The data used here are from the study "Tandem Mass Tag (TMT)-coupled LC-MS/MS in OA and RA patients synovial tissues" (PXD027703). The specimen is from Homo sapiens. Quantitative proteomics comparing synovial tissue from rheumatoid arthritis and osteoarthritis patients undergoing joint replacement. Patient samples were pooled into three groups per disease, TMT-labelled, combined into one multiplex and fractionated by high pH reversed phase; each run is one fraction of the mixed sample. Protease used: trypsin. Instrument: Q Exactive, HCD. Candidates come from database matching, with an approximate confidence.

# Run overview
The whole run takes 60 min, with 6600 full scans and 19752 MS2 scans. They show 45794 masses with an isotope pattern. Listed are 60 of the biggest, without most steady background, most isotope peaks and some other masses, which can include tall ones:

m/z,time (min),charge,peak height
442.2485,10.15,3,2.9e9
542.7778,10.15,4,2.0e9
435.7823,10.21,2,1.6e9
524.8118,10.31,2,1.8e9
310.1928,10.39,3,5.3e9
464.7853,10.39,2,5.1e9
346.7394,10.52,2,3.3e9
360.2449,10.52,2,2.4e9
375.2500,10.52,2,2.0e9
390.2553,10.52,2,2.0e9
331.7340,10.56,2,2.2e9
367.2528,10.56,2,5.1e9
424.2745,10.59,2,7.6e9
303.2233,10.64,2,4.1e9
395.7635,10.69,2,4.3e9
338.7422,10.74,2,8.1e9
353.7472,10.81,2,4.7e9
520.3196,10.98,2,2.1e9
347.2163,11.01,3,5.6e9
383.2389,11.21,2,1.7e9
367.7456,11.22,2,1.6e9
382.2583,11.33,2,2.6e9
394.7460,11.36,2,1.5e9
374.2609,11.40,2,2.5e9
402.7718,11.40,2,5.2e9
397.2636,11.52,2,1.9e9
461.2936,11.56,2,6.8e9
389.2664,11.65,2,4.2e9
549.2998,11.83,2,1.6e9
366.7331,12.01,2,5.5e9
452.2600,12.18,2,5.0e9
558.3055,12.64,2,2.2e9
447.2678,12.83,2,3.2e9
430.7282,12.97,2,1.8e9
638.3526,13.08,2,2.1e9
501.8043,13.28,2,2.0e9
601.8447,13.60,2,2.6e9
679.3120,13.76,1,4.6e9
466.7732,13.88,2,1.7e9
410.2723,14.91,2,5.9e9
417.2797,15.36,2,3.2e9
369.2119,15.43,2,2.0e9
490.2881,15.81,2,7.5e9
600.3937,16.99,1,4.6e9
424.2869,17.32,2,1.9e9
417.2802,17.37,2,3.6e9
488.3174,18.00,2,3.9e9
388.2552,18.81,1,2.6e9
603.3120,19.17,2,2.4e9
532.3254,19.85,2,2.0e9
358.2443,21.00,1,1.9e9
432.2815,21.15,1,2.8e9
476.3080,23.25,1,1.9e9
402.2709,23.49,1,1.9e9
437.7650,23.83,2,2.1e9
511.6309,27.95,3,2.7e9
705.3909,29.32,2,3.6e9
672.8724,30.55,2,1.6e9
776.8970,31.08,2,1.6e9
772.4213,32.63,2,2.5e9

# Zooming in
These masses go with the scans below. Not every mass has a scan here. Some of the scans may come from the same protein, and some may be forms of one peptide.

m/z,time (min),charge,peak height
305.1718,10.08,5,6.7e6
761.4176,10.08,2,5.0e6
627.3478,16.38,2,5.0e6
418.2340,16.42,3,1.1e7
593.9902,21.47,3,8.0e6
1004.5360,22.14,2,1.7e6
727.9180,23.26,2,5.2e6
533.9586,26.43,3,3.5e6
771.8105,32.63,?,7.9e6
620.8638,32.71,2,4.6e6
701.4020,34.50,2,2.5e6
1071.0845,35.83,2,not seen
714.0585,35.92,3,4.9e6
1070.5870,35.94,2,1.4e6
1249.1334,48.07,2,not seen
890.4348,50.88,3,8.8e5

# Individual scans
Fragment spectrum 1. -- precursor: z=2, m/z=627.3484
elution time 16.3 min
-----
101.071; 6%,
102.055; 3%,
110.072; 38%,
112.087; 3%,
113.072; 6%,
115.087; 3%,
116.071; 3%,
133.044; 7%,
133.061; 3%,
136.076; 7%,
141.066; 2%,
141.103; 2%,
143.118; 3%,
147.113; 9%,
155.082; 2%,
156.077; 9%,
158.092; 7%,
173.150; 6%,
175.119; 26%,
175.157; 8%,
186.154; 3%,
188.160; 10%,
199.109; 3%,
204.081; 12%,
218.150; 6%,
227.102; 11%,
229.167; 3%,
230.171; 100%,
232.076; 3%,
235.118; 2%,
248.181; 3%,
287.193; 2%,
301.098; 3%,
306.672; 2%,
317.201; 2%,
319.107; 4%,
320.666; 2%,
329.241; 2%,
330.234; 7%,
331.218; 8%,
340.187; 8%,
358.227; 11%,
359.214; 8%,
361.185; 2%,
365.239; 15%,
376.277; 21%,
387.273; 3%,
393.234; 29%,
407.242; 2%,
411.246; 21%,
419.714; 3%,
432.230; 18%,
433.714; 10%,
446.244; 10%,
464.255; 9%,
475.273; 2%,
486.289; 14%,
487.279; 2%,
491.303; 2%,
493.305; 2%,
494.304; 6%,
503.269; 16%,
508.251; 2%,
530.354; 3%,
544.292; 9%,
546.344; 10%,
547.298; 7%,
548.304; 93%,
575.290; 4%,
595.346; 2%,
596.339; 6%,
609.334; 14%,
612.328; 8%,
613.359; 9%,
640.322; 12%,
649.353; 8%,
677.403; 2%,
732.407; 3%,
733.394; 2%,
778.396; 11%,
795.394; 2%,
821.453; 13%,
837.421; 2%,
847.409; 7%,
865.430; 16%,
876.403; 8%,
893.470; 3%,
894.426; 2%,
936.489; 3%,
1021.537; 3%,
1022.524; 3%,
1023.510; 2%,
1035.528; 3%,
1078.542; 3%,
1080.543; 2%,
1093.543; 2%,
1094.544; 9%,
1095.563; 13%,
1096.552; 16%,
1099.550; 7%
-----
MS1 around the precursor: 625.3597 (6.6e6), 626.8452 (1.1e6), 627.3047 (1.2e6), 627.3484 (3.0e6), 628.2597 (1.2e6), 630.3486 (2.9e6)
Putative peptide: [TMT6plex]-SDAHPELVR with an M+1 precursor (prob. 0.98)
Protein: KN motif and ankyrin repeat domain-containing protein 2 (KANK2, Q63ZY3)
Ion assignments: 102.055 Imm-E, 110.072 Imm-H, 112.087 Imm-R-NH3, 158.092 y1-NH3, 175.119 y1, 230.171 intact tag, 317.201 b1, 320.666 b4 2+, 387.273 y3, 432.230 b2, 433.714 b6 2+, 475.273 a3, 503.269 b3, 595.346 y5-H2O, 596.339 y5-NH3, 612.328 a4, 613.359 y5, 640.322 b4, 732.407 y6-H2O, 733.394 y6-NH3, 821.453 y7, 936.489 y8

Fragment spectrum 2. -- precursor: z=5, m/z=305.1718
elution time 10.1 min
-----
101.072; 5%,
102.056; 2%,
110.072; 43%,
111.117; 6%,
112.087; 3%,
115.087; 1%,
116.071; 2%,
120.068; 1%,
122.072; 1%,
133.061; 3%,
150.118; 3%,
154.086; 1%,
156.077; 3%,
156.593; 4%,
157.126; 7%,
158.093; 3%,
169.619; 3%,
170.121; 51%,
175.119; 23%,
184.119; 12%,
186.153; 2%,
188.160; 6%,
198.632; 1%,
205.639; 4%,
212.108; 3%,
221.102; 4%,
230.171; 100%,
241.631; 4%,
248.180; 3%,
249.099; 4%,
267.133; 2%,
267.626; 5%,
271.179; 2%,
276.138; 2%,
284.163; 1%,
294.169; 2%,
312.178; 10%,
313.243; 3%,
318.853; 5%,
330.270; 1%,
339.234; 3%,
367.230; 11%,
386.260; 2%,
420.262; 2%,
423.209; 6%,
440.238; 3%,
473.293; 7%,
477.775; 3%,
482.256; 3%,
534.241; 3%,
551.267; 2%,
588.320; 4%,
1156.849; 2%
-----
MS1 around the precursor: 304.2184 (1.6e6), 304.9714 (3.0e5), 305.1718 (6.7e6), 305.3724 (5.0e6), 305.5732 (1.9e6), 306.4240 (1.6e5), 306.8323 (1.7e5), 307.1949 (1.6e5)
Putative peptide: [TMT6plex]-HDK[TMT6plex]DQQHR (prob. 0.99)
Protein: Apolipoprotein L2 (APOL2, Q9BQE5)
Ion assignments: 101.072 Imm-Q, 110.072 Imm-H, 112.087 Imm-R-NH3, 156.593 y2 2+, 158.093 y1-NH3, 175.119 y1, 184.119 b1 2+, 212.108 y3-NH3 2+, 230.171 intact tag, 241.631 b2 2+, 276.138 y4-NH3 2+, 294.169 y2-H2O, 312.178 y2, 318.853 b4 3+, 339.234 a1, 367.230 b1, 420.262 b3 2+, 423.209 y3-NH3, 440.238 y3, 477.775 b4 2+, 482.256 b2, 551.267 y4-NH3, 588.320 internal DK[TMT6plex]D

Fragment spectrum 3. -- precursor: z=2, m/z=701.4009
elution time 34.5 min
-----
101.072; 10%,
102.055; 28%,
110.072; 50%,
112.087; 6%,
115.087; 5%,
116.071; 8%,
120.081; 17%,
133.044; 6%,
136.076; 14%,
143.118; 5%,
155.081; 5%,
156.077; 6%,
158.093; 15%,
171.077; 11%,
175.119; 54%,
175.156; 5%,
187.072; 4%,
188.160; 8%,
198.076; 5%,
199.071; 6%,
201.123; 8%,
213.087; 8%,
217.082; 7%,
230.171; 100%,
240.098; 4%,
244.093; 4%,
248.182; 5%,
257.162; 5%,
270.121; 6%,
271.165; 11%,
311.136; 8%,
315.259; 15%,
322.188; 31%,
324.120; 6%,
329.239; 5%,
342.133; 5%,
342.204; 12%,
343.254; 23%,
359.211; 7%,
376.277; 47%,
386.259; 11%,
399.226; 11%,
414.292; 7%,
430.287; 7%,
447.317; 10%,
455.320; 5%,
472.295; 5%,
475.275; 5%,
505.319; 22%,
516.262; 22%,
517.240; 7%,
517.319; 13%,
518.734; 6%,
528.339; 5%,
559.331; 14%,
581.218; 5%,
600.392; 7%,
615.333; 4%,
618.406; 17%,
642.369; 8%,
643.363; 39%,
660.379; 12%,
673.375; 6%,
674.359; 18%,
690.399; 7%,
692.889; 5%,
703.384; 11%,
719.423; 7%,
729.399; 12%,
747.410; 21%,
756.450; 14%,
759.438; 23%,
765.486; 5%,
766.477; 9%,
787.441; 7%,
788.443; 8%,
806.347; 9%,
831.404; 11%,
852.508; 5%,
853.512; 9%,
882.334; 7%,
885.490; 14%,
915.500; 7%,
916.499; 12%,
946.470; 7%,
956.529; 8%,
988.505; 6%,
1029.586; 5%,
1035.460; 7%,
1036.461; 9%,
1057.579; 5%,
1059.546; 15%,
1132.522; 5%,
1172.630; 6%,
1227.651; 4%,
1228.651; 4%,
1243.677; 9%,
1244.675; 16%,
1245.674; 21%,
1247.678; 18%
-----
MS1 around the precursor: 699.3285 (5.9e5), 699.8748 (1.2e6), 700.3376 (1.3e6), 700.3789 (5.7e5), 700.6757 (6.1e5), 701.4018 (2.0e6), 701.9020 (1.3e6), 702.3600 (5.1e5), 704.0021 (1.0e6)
Putative peptide: [TMT6plex]-LANDIEATAVR (prob. 0.99)
Protein: GDH/6PGL endoplasmic bifunctional protein (H6PD, O95479)
Ion assignments: 102.055 Imm-E, 112.087 Imm-R-NH3, 158.093 y1-NH3, 175.119 y1, 230.171 intact tag, 257.162 y2-NH3, 315.259 a1, 343.254 b1, 414.292 b2, 528.339 b3, 643.363 b4, 692.889 precursor-NH3 2+, 756.450 b5, 759.438 y7, 885.490 b6, 956.529 b7, 988.505 y9, 1029.586 a8, 1057.579 b8, 1059.546 y10

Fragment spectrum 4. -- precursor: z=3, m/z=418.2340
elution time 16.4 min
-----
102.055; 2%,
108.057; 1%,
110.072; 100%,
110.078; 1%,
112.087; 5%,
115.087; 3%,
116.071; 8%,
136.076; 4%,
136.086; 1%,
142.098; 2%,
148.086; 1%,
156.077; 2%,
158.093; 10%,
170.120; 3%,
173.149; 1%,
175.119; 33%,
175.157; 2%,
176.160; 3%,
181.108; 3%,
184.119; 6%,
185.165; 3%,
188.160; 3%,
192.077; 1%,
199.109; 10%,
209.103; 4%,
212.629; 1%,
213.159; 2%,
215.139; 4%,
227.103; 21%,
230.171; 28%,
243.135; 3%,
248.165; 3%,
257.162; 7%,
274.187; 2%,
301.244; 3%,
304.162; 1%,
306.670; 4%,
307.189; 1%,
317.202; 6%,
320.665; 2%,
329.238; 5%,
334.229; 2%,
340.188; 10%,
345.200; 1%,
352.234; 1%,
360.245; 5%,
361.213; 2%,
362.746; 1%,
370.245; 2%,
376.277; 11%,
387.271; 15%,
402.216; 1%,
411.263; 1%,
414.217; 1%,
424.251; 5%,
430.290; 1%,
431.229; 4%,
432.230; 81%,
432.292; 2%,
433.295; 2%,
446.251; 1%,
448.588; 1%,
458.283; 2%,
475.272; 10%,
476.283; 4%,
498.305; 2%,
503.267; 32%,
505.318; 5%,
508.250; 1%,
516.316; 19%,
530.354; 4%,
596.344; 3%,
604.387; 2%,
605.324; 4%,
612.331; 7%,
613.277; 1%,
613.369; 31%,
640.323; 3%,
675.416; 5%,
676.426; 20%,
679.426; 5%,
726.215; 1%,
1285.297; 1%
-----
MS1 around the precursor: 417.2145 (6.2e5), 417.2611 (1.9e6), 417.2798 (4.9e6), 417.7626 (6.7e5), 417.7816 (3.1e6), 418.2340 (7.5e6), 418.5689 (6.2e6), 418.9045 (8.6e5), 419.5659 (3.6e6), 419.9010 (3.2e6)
Putative peptide: [TMT6plex]-SDAHPELVR (prob. 0.99)
Protein: KN motif and ankyrin repeat domain-containing protein 2 (KANK2, Q63ZY3)
Ion assignments: 102.055 Imm-E, 110.072 Imm-H, 112.087 Imm-R-NH3, 158.093 y1-NH3, 175.119 y1, 181.108 internal AH-CO, 185.165 internal LV-CO, 199.109 internal PE-CO, 209.103 internal AH, 213.159 internal LV, 215.139 internal EL-CO, 227.103 internal PE, 230.171 intact tag, 243.135 internal EL, 257.162 y2-NH3, 274.187 y2, 307.189 y5 2+, 317.202 b1, 320.665 b4 2+, 340.188 internal PEL, 370.245 y3-NH3, 387.271 y3, 414.217 b2-H2O, 432.230 b2, 475.272 a3, 498.305 y4-H2O, 503.267 b3, 516.316 y4, 596.344 y5-NH3, 612.331 a4, 613.369 y5, 640.323 b4

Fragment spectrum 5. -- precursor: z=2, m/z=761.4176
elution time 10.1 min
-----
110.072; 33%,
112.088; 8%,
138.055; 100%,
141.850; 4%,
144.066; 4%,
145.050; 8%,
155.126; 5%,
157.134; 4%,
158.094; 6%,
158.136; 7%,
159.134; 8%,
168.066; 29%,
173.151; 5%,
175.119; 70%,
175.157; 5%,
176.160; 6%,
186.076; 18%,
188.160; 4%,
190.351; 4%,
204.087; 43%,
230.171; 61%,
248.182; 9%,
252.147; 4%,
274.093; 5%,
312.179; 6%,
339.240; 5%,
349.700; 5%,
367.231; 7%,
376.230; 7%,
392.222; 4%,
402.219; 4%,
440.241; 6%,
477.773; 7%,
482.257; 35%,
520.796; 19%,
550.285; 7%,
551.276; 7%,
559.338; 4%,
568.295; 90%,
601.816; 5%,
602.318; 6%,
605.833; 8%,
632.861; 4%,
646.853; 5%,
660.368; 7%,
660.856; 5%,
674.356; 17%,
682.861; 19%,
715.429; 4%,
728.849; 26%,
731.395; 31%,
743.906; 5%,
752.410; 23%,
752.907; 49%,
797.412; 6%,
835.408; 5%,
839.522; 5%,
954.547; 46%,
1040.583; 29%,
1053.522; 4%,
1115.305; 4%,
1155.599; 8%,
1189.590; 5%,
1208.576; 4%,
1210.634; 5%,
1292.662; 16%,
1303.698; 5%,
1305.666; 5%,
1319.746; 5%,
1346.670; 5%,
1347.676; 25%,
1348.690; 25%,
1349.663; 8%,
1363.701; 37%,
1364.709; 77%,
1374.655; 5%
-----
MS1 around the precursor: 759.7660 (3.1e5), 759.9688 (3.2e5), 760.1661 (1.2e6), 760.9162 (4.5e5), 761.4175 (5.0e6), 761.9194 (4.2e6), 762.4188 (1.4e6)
The same neutral mass as scan 2, in a different charge state and at about the same time. Shared peaks include that scan's b1, b2, b4 2+, y1, y2 and y3.
Putative peptide: [TMT6plex]-HDK[TMT6plex]DQQHR (prob. 0.99)
Protein: Apolipoprotein L2 (APOL2, Q9BQE5)
Ion assignments: 110.072 Imm-H, 112.088 Imm-R-NH3, 158.094 y1-NH3, 175.119 y1, 230.171 intact tag, 312.179 y2, 339.240 a1, 367.231 b1, 440.241 y3, 477.773 b4 2+, 482.257 b2, 520.796 y6 2+, 550.285 y4-H2O, 551.276 y4-NH3, 568.295 y4, 605.833 b6 2+, 674.356 b7 2+, 752.410 precursor-H2O 2+, 752.907 precursor-NH3 2+, 839.522 b3, 954.547 b4, 1040.583 y6, 1155.599 y7

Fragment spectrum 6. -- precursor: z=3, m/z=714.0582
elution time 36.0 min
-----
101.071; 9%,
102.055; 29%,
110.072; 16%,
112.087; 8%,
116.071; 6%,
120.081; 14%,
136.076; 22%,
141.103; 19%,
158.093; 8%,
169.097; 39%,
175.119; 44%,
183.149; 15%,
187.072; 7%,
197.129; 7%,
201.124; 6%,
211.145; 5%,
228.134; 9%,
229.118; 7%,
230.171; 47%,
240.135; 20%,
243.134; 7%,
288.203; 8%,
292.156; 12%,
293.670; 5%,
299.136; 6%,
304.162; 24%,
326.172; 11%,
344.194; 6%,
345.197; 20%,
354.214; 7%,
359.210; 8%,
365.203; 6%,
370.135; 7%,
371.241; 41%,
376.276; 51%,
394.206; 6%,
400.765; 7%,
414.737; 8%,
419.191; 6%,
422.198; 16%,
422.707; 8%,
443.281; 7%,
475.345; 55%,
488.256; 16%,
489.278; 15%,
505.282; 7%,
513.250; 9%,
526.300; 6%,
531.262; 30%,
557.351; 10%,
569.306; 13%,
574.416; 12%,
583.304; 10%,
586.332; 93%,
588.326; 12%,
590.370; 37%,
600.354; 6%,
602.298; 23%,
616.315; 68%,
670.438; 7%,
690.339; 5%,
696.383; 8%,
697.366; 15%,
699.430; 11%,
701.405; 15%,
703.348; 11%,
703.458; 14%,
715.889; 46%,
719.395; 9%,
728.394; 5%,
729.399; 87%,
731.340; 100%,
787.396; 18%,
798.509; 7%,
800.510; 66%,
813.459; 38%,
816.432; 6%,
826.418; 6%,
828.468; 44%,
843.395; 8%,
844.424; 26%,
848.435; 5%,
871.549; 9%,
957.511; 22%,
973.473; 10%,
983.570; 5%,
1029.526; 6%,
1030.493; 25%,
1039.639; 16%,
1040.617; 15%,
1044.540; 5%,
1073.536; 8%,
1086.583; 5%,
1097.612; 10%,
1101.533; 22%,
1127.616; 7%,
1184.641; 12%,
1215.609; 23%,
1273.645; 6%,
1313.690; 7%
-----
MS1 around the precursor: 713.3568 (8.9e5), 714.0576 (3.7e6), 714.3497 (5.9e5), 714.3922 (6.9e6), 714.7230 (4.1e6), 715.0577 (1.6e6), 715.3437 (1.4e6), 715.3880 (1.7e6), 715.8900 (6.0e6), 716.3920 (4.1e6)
Putative peptide: [TMT6plex]-DADAEIEGAPAAPLDVK[TMT6plex] (prob. 0.99)
Protein: Myomesin-1 (MYOM1, P52179)
Ion assignments: 102.055 Imm-E, 230.171 intact tag, 240.135 internal APA, 326.172 internal PLD, 345.197 b1, 376.276 y1, 400.765 y5 2+, 475.345 y2, 513.250 b3-H2O, 531.262 b3, 590.370 y3, 602.298 b4, 703.348 a5, 703.458 y4, 731.340 b5, 800.510 y5, 816.432 a6, 826.418 b6-H2O, 844.424 b6, 871.549 y6, 973.473 b7, 1030.493 b8, 1039.639 y8, 1073.536 a9, 1101.533 b9

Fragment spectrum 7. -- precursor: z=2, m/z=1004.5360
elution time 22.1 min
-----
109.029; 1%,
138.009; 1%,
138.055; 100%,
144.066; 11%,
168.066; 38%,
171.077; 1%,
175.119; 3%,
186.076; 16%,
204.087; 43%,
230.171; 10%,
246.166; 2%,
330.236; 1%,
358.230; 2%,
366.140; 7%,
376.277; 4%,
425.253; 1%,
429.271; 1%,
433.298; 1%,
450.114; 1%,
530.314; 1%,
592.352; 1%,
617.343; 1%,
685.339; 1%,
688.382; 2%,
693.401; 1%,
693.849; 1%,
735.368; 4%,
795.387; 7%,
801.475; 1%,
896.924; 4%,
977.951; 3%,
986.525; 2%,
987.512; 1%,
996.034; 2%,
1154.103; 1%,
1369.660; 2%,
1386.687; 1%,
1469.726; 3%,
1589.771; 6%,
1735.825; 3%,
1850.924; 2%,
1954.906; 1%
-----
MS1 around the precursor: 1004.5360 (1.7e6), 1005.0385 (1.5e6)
Putative peptide: [TMT6plex]-QATSALQQEETSEK[TMT6plex] (prob. 0.90)
Protein: Myomesin-1 (MYOM1, P52179)
Ion assignments: 230.171 intact tag, 330.236 a1, 358.230 b1, 376.277 y1, 429.271 b2, 530.314 b3, 592.352 y3, 617.343 b4, 688.382 b5, 693.401 y4, 801.475 b6

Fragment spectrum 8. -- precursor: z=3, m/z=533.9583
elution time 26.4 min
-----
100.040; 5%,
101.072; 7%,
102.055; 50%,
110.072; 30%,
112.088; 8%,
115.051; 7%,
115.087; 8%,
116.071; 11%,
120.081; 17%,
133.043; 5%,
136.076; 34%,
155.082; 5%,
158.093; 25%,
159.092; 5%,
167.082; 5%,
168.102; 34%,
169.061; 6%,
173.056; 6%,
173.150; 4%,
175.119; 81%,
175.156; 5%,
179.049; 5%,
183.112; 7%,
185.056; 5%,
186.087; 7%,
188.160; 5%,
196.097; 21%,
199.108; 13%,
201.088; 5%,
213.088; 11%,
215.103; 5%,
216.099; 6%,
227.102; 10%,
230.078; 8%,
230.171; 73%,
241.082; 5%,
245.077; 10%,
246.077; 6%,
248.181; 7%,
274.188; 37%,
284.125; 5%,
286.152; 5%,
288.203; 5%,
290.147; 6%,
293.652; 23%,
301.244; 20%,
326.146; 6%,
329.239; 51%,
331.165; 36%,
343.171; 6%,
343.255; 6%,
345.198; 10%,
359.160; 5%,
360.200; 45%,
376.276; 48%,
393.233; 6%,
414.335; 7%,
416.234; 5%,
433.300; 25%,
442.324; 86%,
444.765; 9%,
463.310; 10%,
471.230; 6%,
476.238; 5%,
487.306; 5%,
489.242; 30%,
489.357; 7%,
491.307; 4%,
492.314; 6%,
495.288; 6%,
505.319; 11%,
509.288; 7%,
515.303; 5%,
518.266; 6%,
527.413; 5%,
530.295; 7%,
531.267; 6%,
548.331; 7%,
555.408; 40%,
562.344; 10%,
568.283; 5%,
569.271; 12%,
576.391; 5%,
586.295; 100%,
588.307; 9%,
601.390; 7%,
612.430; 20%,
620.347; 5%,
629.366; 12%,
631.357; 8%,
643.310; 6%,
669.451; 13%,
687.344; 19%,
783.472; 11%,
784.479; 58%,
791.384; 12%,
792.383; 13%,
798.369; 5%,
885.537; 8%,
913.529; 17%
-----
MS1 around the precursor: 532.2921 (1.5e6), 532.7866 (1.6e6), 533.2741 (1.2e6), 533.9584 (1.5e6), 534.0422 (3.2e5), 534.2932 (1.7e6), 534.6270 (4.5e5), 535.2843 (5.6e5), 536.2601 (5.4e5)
Putative peptide: [TMT6plex]-VLIGGDETPEGQR (prob. 0.99)
Protein: UDP-glucose 6-dehydrogenase (UGDH, O60701)
Ion assignments: 101.072 Imm-Q, 102.055 Imm-E, 112.088 Imm-R-NH3, 115.051 internal GG, 158.093 y1-NH3, 173.056 internal GD, 175.119 y1, 186.087 internal GQ, 199.108 internal TP, 227.102 internal PE, 230.078 internal GGD, 230.171 intact tag, 245.077 internal DE, 284.125 internal PEG, 286.152 y2-NH3, 293.652 y5 2+, 301.244 a1, 329.239 b1, 343.171 y3-NH3, 360.200 y3, 442.324 b2, 471.230 y4-H2O, 489.242 y4, 527.413 a3, 555.408 b3, 568.283 y5-H2O, 569.271 y5-NH3, 586.295 y5, 612.430 b4, 669.451 b5, 687.344 y6, 784.479 b6, 798.369 y7-H2O, 913.529 b7

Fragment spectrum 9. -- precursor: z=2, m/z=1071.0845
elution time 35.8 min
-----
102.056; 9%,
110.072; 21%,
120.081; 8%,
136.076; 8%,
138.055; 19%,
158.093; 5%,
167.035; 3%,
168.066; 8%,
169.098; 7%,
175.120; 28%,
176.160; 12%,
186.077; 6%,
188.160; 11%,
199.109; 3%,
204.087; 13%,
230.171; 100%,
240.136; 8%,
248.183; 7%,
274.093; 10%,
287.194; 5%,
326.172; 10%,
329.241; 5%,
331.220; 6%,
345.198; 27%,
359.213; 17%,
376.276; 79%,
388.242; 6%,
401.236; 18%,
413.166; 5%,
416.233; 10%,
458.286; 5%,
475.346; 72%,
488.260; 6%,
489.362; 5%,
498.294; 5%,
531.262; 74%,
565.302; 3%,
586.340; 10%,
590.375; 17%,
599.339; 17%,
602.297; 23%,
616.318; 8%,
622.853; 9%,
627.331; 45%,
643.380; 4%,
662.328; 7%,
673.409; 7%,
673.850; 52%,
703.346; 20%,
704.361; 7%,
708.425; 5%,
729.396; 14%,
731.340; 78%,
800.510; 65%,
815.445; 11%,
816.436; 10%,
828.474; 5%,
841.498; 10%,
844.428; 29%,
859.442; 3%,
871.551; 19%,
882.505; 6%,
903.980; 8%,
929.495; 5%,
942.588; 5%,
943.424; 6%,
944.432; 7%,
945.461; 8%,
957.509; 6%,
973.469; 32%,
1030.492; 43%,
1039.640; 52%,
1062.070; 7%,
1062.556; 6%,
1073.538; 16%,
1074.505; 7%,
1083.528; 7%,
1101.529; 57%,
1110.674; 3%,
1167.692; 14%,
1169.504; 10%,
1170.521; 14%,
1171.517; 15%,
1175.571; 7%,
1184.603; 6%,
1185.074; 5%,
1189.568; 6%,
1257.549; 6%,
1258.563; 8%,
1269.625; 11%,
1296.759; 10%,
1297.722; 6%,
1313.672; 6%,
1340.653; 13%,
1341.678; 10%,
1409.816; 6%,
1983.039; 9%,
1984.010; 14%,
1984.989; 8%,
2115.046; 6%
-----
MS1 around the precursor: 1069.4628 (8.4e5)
Putative peptide: [TMT6plex]-DADAEIEGAPAAPLDVK[TMT6plex] with an M+1 precursor (prob. 0.99)
Protein: Myomesin-1 (MYOM1, P52179)
Ion assignments: 102.056 Imm-E, 169.098 internal AP, 230.171 intact tag, 240.136 internal APA, 326.172 internal PLD, 345.198 b1, 376.276 y1, 388.242 a2, 416.233 b2, 475.346 y2, 531.262 b3, 565.302 internal PAAPLD, 590.375 y3, 602.297 b4, 703.346 a5, 731.340 b5, 800.510 y5, 816.436 a6, 844.428 b6, 871.551 y6, 942.588 y7, 973.469 b7, 1030.492 b8, 1039.640 y8, 1062.070 precursor-NH3 2+, 1073.538 a9, 1083.528 b9-H2O, 1101.529 b9, 1110.674 y9, 1167.692 y10, 1269.625 b11, 1296.759 y11, 1340.653 b12, 1409.816 y12

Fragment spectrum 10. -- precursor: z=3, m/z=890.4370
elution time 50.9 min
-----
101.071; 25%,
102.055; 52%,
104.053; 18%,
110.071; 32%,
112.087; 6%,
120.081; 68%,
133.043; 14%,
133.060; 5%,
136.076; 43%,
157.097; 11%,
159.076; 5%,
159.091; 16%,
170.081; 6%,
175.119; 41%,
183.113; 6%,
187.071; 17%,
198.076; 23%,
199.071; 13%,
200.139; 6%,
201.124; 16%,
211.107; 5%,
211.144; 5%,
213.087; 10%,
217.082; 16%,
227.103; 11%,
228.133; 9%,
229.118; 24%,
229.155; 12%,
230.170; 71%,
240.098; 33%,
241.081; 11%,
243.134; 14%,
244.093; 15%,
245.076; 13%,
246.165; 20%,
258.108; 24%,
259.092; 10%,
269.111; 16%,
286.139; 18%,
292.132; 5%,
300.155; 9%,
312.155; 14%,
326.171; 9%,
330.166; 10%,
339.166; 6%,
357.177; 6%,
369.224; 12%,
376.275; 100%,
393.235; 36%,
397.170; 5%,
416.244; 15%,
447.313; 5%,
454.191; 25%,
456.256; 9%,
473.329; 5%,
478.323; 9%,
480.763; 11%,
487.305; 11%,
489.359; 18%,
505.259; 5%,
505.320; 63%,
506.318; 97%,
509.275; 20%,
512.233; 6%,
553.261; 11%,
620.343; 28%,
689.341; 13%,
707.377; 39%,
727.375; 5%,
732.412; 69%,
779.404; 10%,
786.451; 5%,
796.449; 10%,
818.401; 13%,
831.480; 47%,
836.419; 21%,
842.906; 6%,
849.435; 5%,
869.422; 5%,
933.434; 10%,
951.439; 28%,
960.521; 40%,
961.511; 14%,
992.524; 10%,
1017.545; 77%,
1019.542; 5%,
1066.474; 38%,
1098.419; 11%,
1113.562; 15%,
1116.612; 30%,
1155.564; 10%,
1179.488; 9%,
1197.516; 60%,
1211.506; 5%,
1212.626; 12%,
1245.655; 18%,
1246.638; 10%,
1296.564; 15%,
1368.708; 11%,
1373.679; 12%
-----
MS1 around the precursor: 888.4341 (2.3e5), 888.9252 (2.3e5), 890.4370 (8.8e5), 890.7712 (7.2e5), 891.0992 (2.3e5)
Putative peptide: [TMT6plex]-YIPEVEGVEQVMDDESDEK[TMT6plex] (prob. 0.99)
Protein: NFU1 iron-sulfur cluster scaffold homolog, mitochondrial (NFU1, Q9UMS0)
Ion assignments: 101.071 Imm-Q, 102.055 Imm-E, 104.053 Imm-M, 136.076 Imm-Y, 157.097 internal GV, 159.076 internal EG-CO, 187.071 internal EG, 199.071 internal ES-H2O, 200.139 internal QV-CO, 201.124 internal EV-CO, 211.107 internal EV-H2O, 211.144 internal IP, 217.082 internal ES, 227.103 internal PE, 228.133 internal QV, 229.118 internal EV, 230.170 intact tag, 240.098 internal EQ-H2O, 245.076 internal DE, 258.108 internal EQ, 286.139 internal VEG, 326.171 internal PEV, 339.166 internal VEQ-H2O, 357.177 internal VEQ, 376.275 y1, 393.235 b1, 478.323 a2, 487.305 y2-H2O, 505.320 y2, 506.318 b2, 512.233 internal PEVEG, 620.343 y3, 707.377 y4, 732.412 b4, 818.401 y5-H2O, 831.480 b5, 836.419 y5, 933.434 y6-H2O, 951.439 y6, 960.521 b6, 1017.545 b7, 1066.474 y7, 1116.612 b8, 1197.516 y8, 1245.655 b9

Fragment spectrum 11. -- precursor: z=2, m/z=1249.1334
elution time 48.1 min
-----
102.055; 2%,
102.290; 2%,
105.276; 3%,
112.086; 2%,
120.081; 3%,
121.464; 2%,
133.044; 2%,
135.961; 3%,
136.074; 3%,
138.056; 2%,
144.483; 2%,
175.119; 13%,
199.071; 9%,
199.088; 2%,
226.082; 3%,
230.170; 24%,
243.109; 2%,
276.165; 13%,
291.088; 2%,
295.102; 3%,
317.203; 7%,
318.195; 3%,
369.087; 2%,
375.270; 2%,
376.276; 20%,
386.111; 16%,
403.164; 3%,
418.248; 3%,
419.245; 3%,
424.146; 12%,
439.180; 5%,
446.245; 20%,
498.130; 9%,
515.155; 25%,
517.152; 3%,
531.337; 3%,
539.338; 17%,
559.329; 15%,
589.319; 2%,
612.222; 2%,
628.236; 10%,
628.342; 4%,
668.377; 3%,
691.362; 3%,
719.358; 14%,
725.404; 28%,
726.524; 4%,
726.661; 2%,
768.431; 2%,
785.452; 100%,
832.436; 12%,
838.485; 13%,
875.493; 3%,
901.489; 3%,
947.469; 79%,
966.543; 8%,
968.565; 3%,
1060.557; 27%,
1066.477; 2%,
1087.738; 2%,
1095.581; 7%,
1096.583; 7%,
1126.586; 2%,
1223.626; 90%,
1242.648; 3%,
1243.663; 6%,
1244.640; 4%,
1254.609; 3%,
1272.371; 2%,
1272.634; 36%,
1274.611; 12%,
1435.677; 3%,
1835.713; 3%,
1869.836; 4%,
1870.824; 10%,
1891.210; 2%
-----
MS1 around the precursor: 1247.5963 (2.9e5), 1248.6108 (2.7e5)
Putative peptide: [TMT6plex]-SELC[Carbamidomethyl]LDLPDPPEDPVALETR with an M+2 precursor (prob. 0.99)
Protein: KN motif and ankyrin repeat domain-containing protein 2 (KANK2, Q63ZY3)
Ion assignments: 102.055 Imm-E, 112.086 Imm-R-NH3, 133.044 Imm-C(cam), 175.119 y1, 230.170 intact tag, 276.165 y2, 317.203 b1, 403.164 internal ELC[Carbamidomethyl], 418.248 a2, 439.180 internal DPPE, 446.245 b2, 531.337 a3, 559.329 b3, 691.362 a4, 719.358 b4, 768.431 y7-NH3, 785.452 y7, 832.436 b5, 947.469 b6, 1060.557 b7, 1223.626 y11, 1244.640 a9, 1272.634 b9

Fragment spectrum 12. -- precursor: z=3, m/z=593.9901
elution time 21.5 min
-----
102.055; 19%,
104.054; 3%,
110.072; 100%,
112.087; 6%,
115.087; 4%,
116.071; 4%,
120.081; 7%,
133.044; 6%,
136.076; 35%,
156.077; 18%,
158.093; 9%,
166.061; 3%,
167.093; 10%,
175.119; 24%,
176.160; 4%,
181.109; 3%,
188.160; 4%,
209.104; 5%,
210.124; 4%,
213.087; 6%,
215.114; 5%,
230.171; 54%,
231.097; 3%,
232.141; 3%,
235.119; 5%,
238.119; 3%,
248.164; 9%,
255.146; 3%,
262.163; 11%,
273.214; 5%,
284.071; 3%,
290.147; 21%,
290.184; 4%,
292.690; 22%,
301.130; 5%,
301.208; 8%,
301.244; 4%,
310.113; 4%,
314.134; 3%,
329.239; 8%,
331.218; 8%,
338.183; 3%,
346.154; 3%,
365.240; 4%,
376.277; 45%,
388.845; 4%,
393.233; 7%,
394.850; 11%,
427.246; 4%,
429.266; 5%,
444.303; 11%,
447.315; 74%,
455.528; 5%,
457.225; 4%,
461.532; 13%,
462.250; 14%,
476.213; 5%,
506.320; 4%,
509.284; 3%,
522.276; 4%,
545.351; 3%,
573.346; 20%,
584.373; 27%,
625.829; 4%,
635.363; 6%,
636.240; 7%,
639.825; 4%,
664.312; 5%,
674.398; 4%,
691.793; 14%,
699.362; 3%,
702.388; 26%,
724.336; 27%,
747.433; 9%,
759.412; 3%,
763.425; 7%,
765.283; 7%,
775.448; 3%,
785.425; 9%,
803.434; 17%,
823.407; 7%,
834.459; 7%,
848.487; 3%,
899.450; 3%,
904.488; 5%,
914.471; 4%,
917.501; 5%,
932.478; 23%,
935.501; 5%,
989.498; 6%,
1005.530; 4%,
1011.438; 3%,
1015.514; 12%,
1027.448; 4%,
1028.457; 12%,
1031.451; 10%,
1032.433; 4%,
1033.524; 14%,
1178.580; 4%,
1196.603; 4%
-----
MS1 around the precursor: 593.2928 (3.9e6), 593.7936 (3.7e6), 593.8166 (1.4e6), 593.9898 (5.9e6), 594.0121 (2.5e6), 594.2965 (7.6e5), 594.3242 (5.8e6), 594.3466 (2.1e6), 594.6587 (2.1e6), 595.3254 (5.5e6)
Putative peptide: [TMT6plex]-TLEETETYHAK[TMT6plex] (prob. 0.99)
Protein: Myomesin-1 (MYOM1, P52179)
Ion assignments: 102.055 Imm-E, 110.072 Imm-H, 136.076 Imm-Y, 181.109 internal HA-CO, 209.104 internal HA, 213.087 internal ET-H2O, 230.171 intact tag, 231.097 internal ET, 292.690 y3 2+, 301.130 internal YH, 331.218 b1, 376.277 y1, 444.303 b2, 447.315 y2, 545.351 a3, 573.346 b3, 584.373 y3, 674.398 a4, 702.388 b4, 747.433 y4, 785.425 b5-H2O, 803.434 b5, 848.487 y5, 904.488 a6, 914.471 b6-H2O, 932.478 b6, 1005.530 a7, 1015.514 b7-H2O, 1033.524 b7, 1178.580 b8-H2O

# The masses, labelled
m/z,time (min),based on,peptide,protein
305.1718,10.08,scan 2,[TMT6plex]-HDK[TMT6plex]DQQHR,APOL2
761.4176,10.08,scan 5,[TMT6plex]-HDK[TMT6plex]DQQHR,APOL2
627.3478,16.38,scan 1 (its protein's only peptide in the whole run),[TMT6plex]-SDAHPELVR with an M+1 precursor,KANK2 (rests on one peptide)
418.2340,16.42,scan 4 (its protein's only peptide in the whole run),[TMT6plex]-SDAHPELVR,KANK2 (rests on one peptide)
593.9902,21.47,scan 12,[TMT6plex]-TLEETETYHAK[TMT6plex],MYOM1
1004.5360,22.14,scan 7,[TMT6plex]-QATSALQQEETSEK[TMT6plex],MYOM1
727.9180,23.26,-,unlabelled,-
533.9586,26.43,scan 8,[TMT6plex]-VLIGGDETPEGQR,UGDH
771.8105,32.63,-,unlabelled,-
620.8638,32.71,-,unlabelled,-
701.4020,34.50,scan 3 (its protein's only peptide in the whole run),[TMT6plex]-LANDIEATAVR,H6PD (rests on one peptide)
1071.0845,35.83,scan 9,[TMT6plex]-DADAEIEGAPAAPLDVK[TMT6plex] with an M+1 precursor,MYOM1
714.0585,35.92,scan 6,[TMT6plex]-DADAEIEGAPAAPLDVK[TMT6plex],MYOM1
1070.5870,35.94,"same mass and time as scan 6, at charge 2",[TMT6plex]-DADAEIEGAPAAPLDVK[TMT6plex],MYOM1
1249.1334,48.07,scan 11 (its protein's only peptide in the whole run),[TMT6plex]-SELC[Carbamidomethyl]LDLPDPPEDPVALETR with an M+2 precursor,KANK2 (rests on one peptide)
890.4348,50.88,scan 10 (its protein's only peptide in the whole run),[TMT6plex]-YIPEVEGVEQVMDDESDEK[TMT6plex],NFU1 (rests on one peptide)

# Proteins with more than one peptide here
- Scans 1, 4 and 11: 2 peptides of KN motif and ankyrin repeat domain-containing protein 2 (KANK2, Q63ZY3). These scans cover residues 246-265 and 634-642 of its 851 residues.
- Scans 6, 7, 9 and 12: 3 peptides of Myomesin-1 (MYOM1, P52179). These scans cover residues 225-238, 257-267 and 501-517 of its 1685 residues.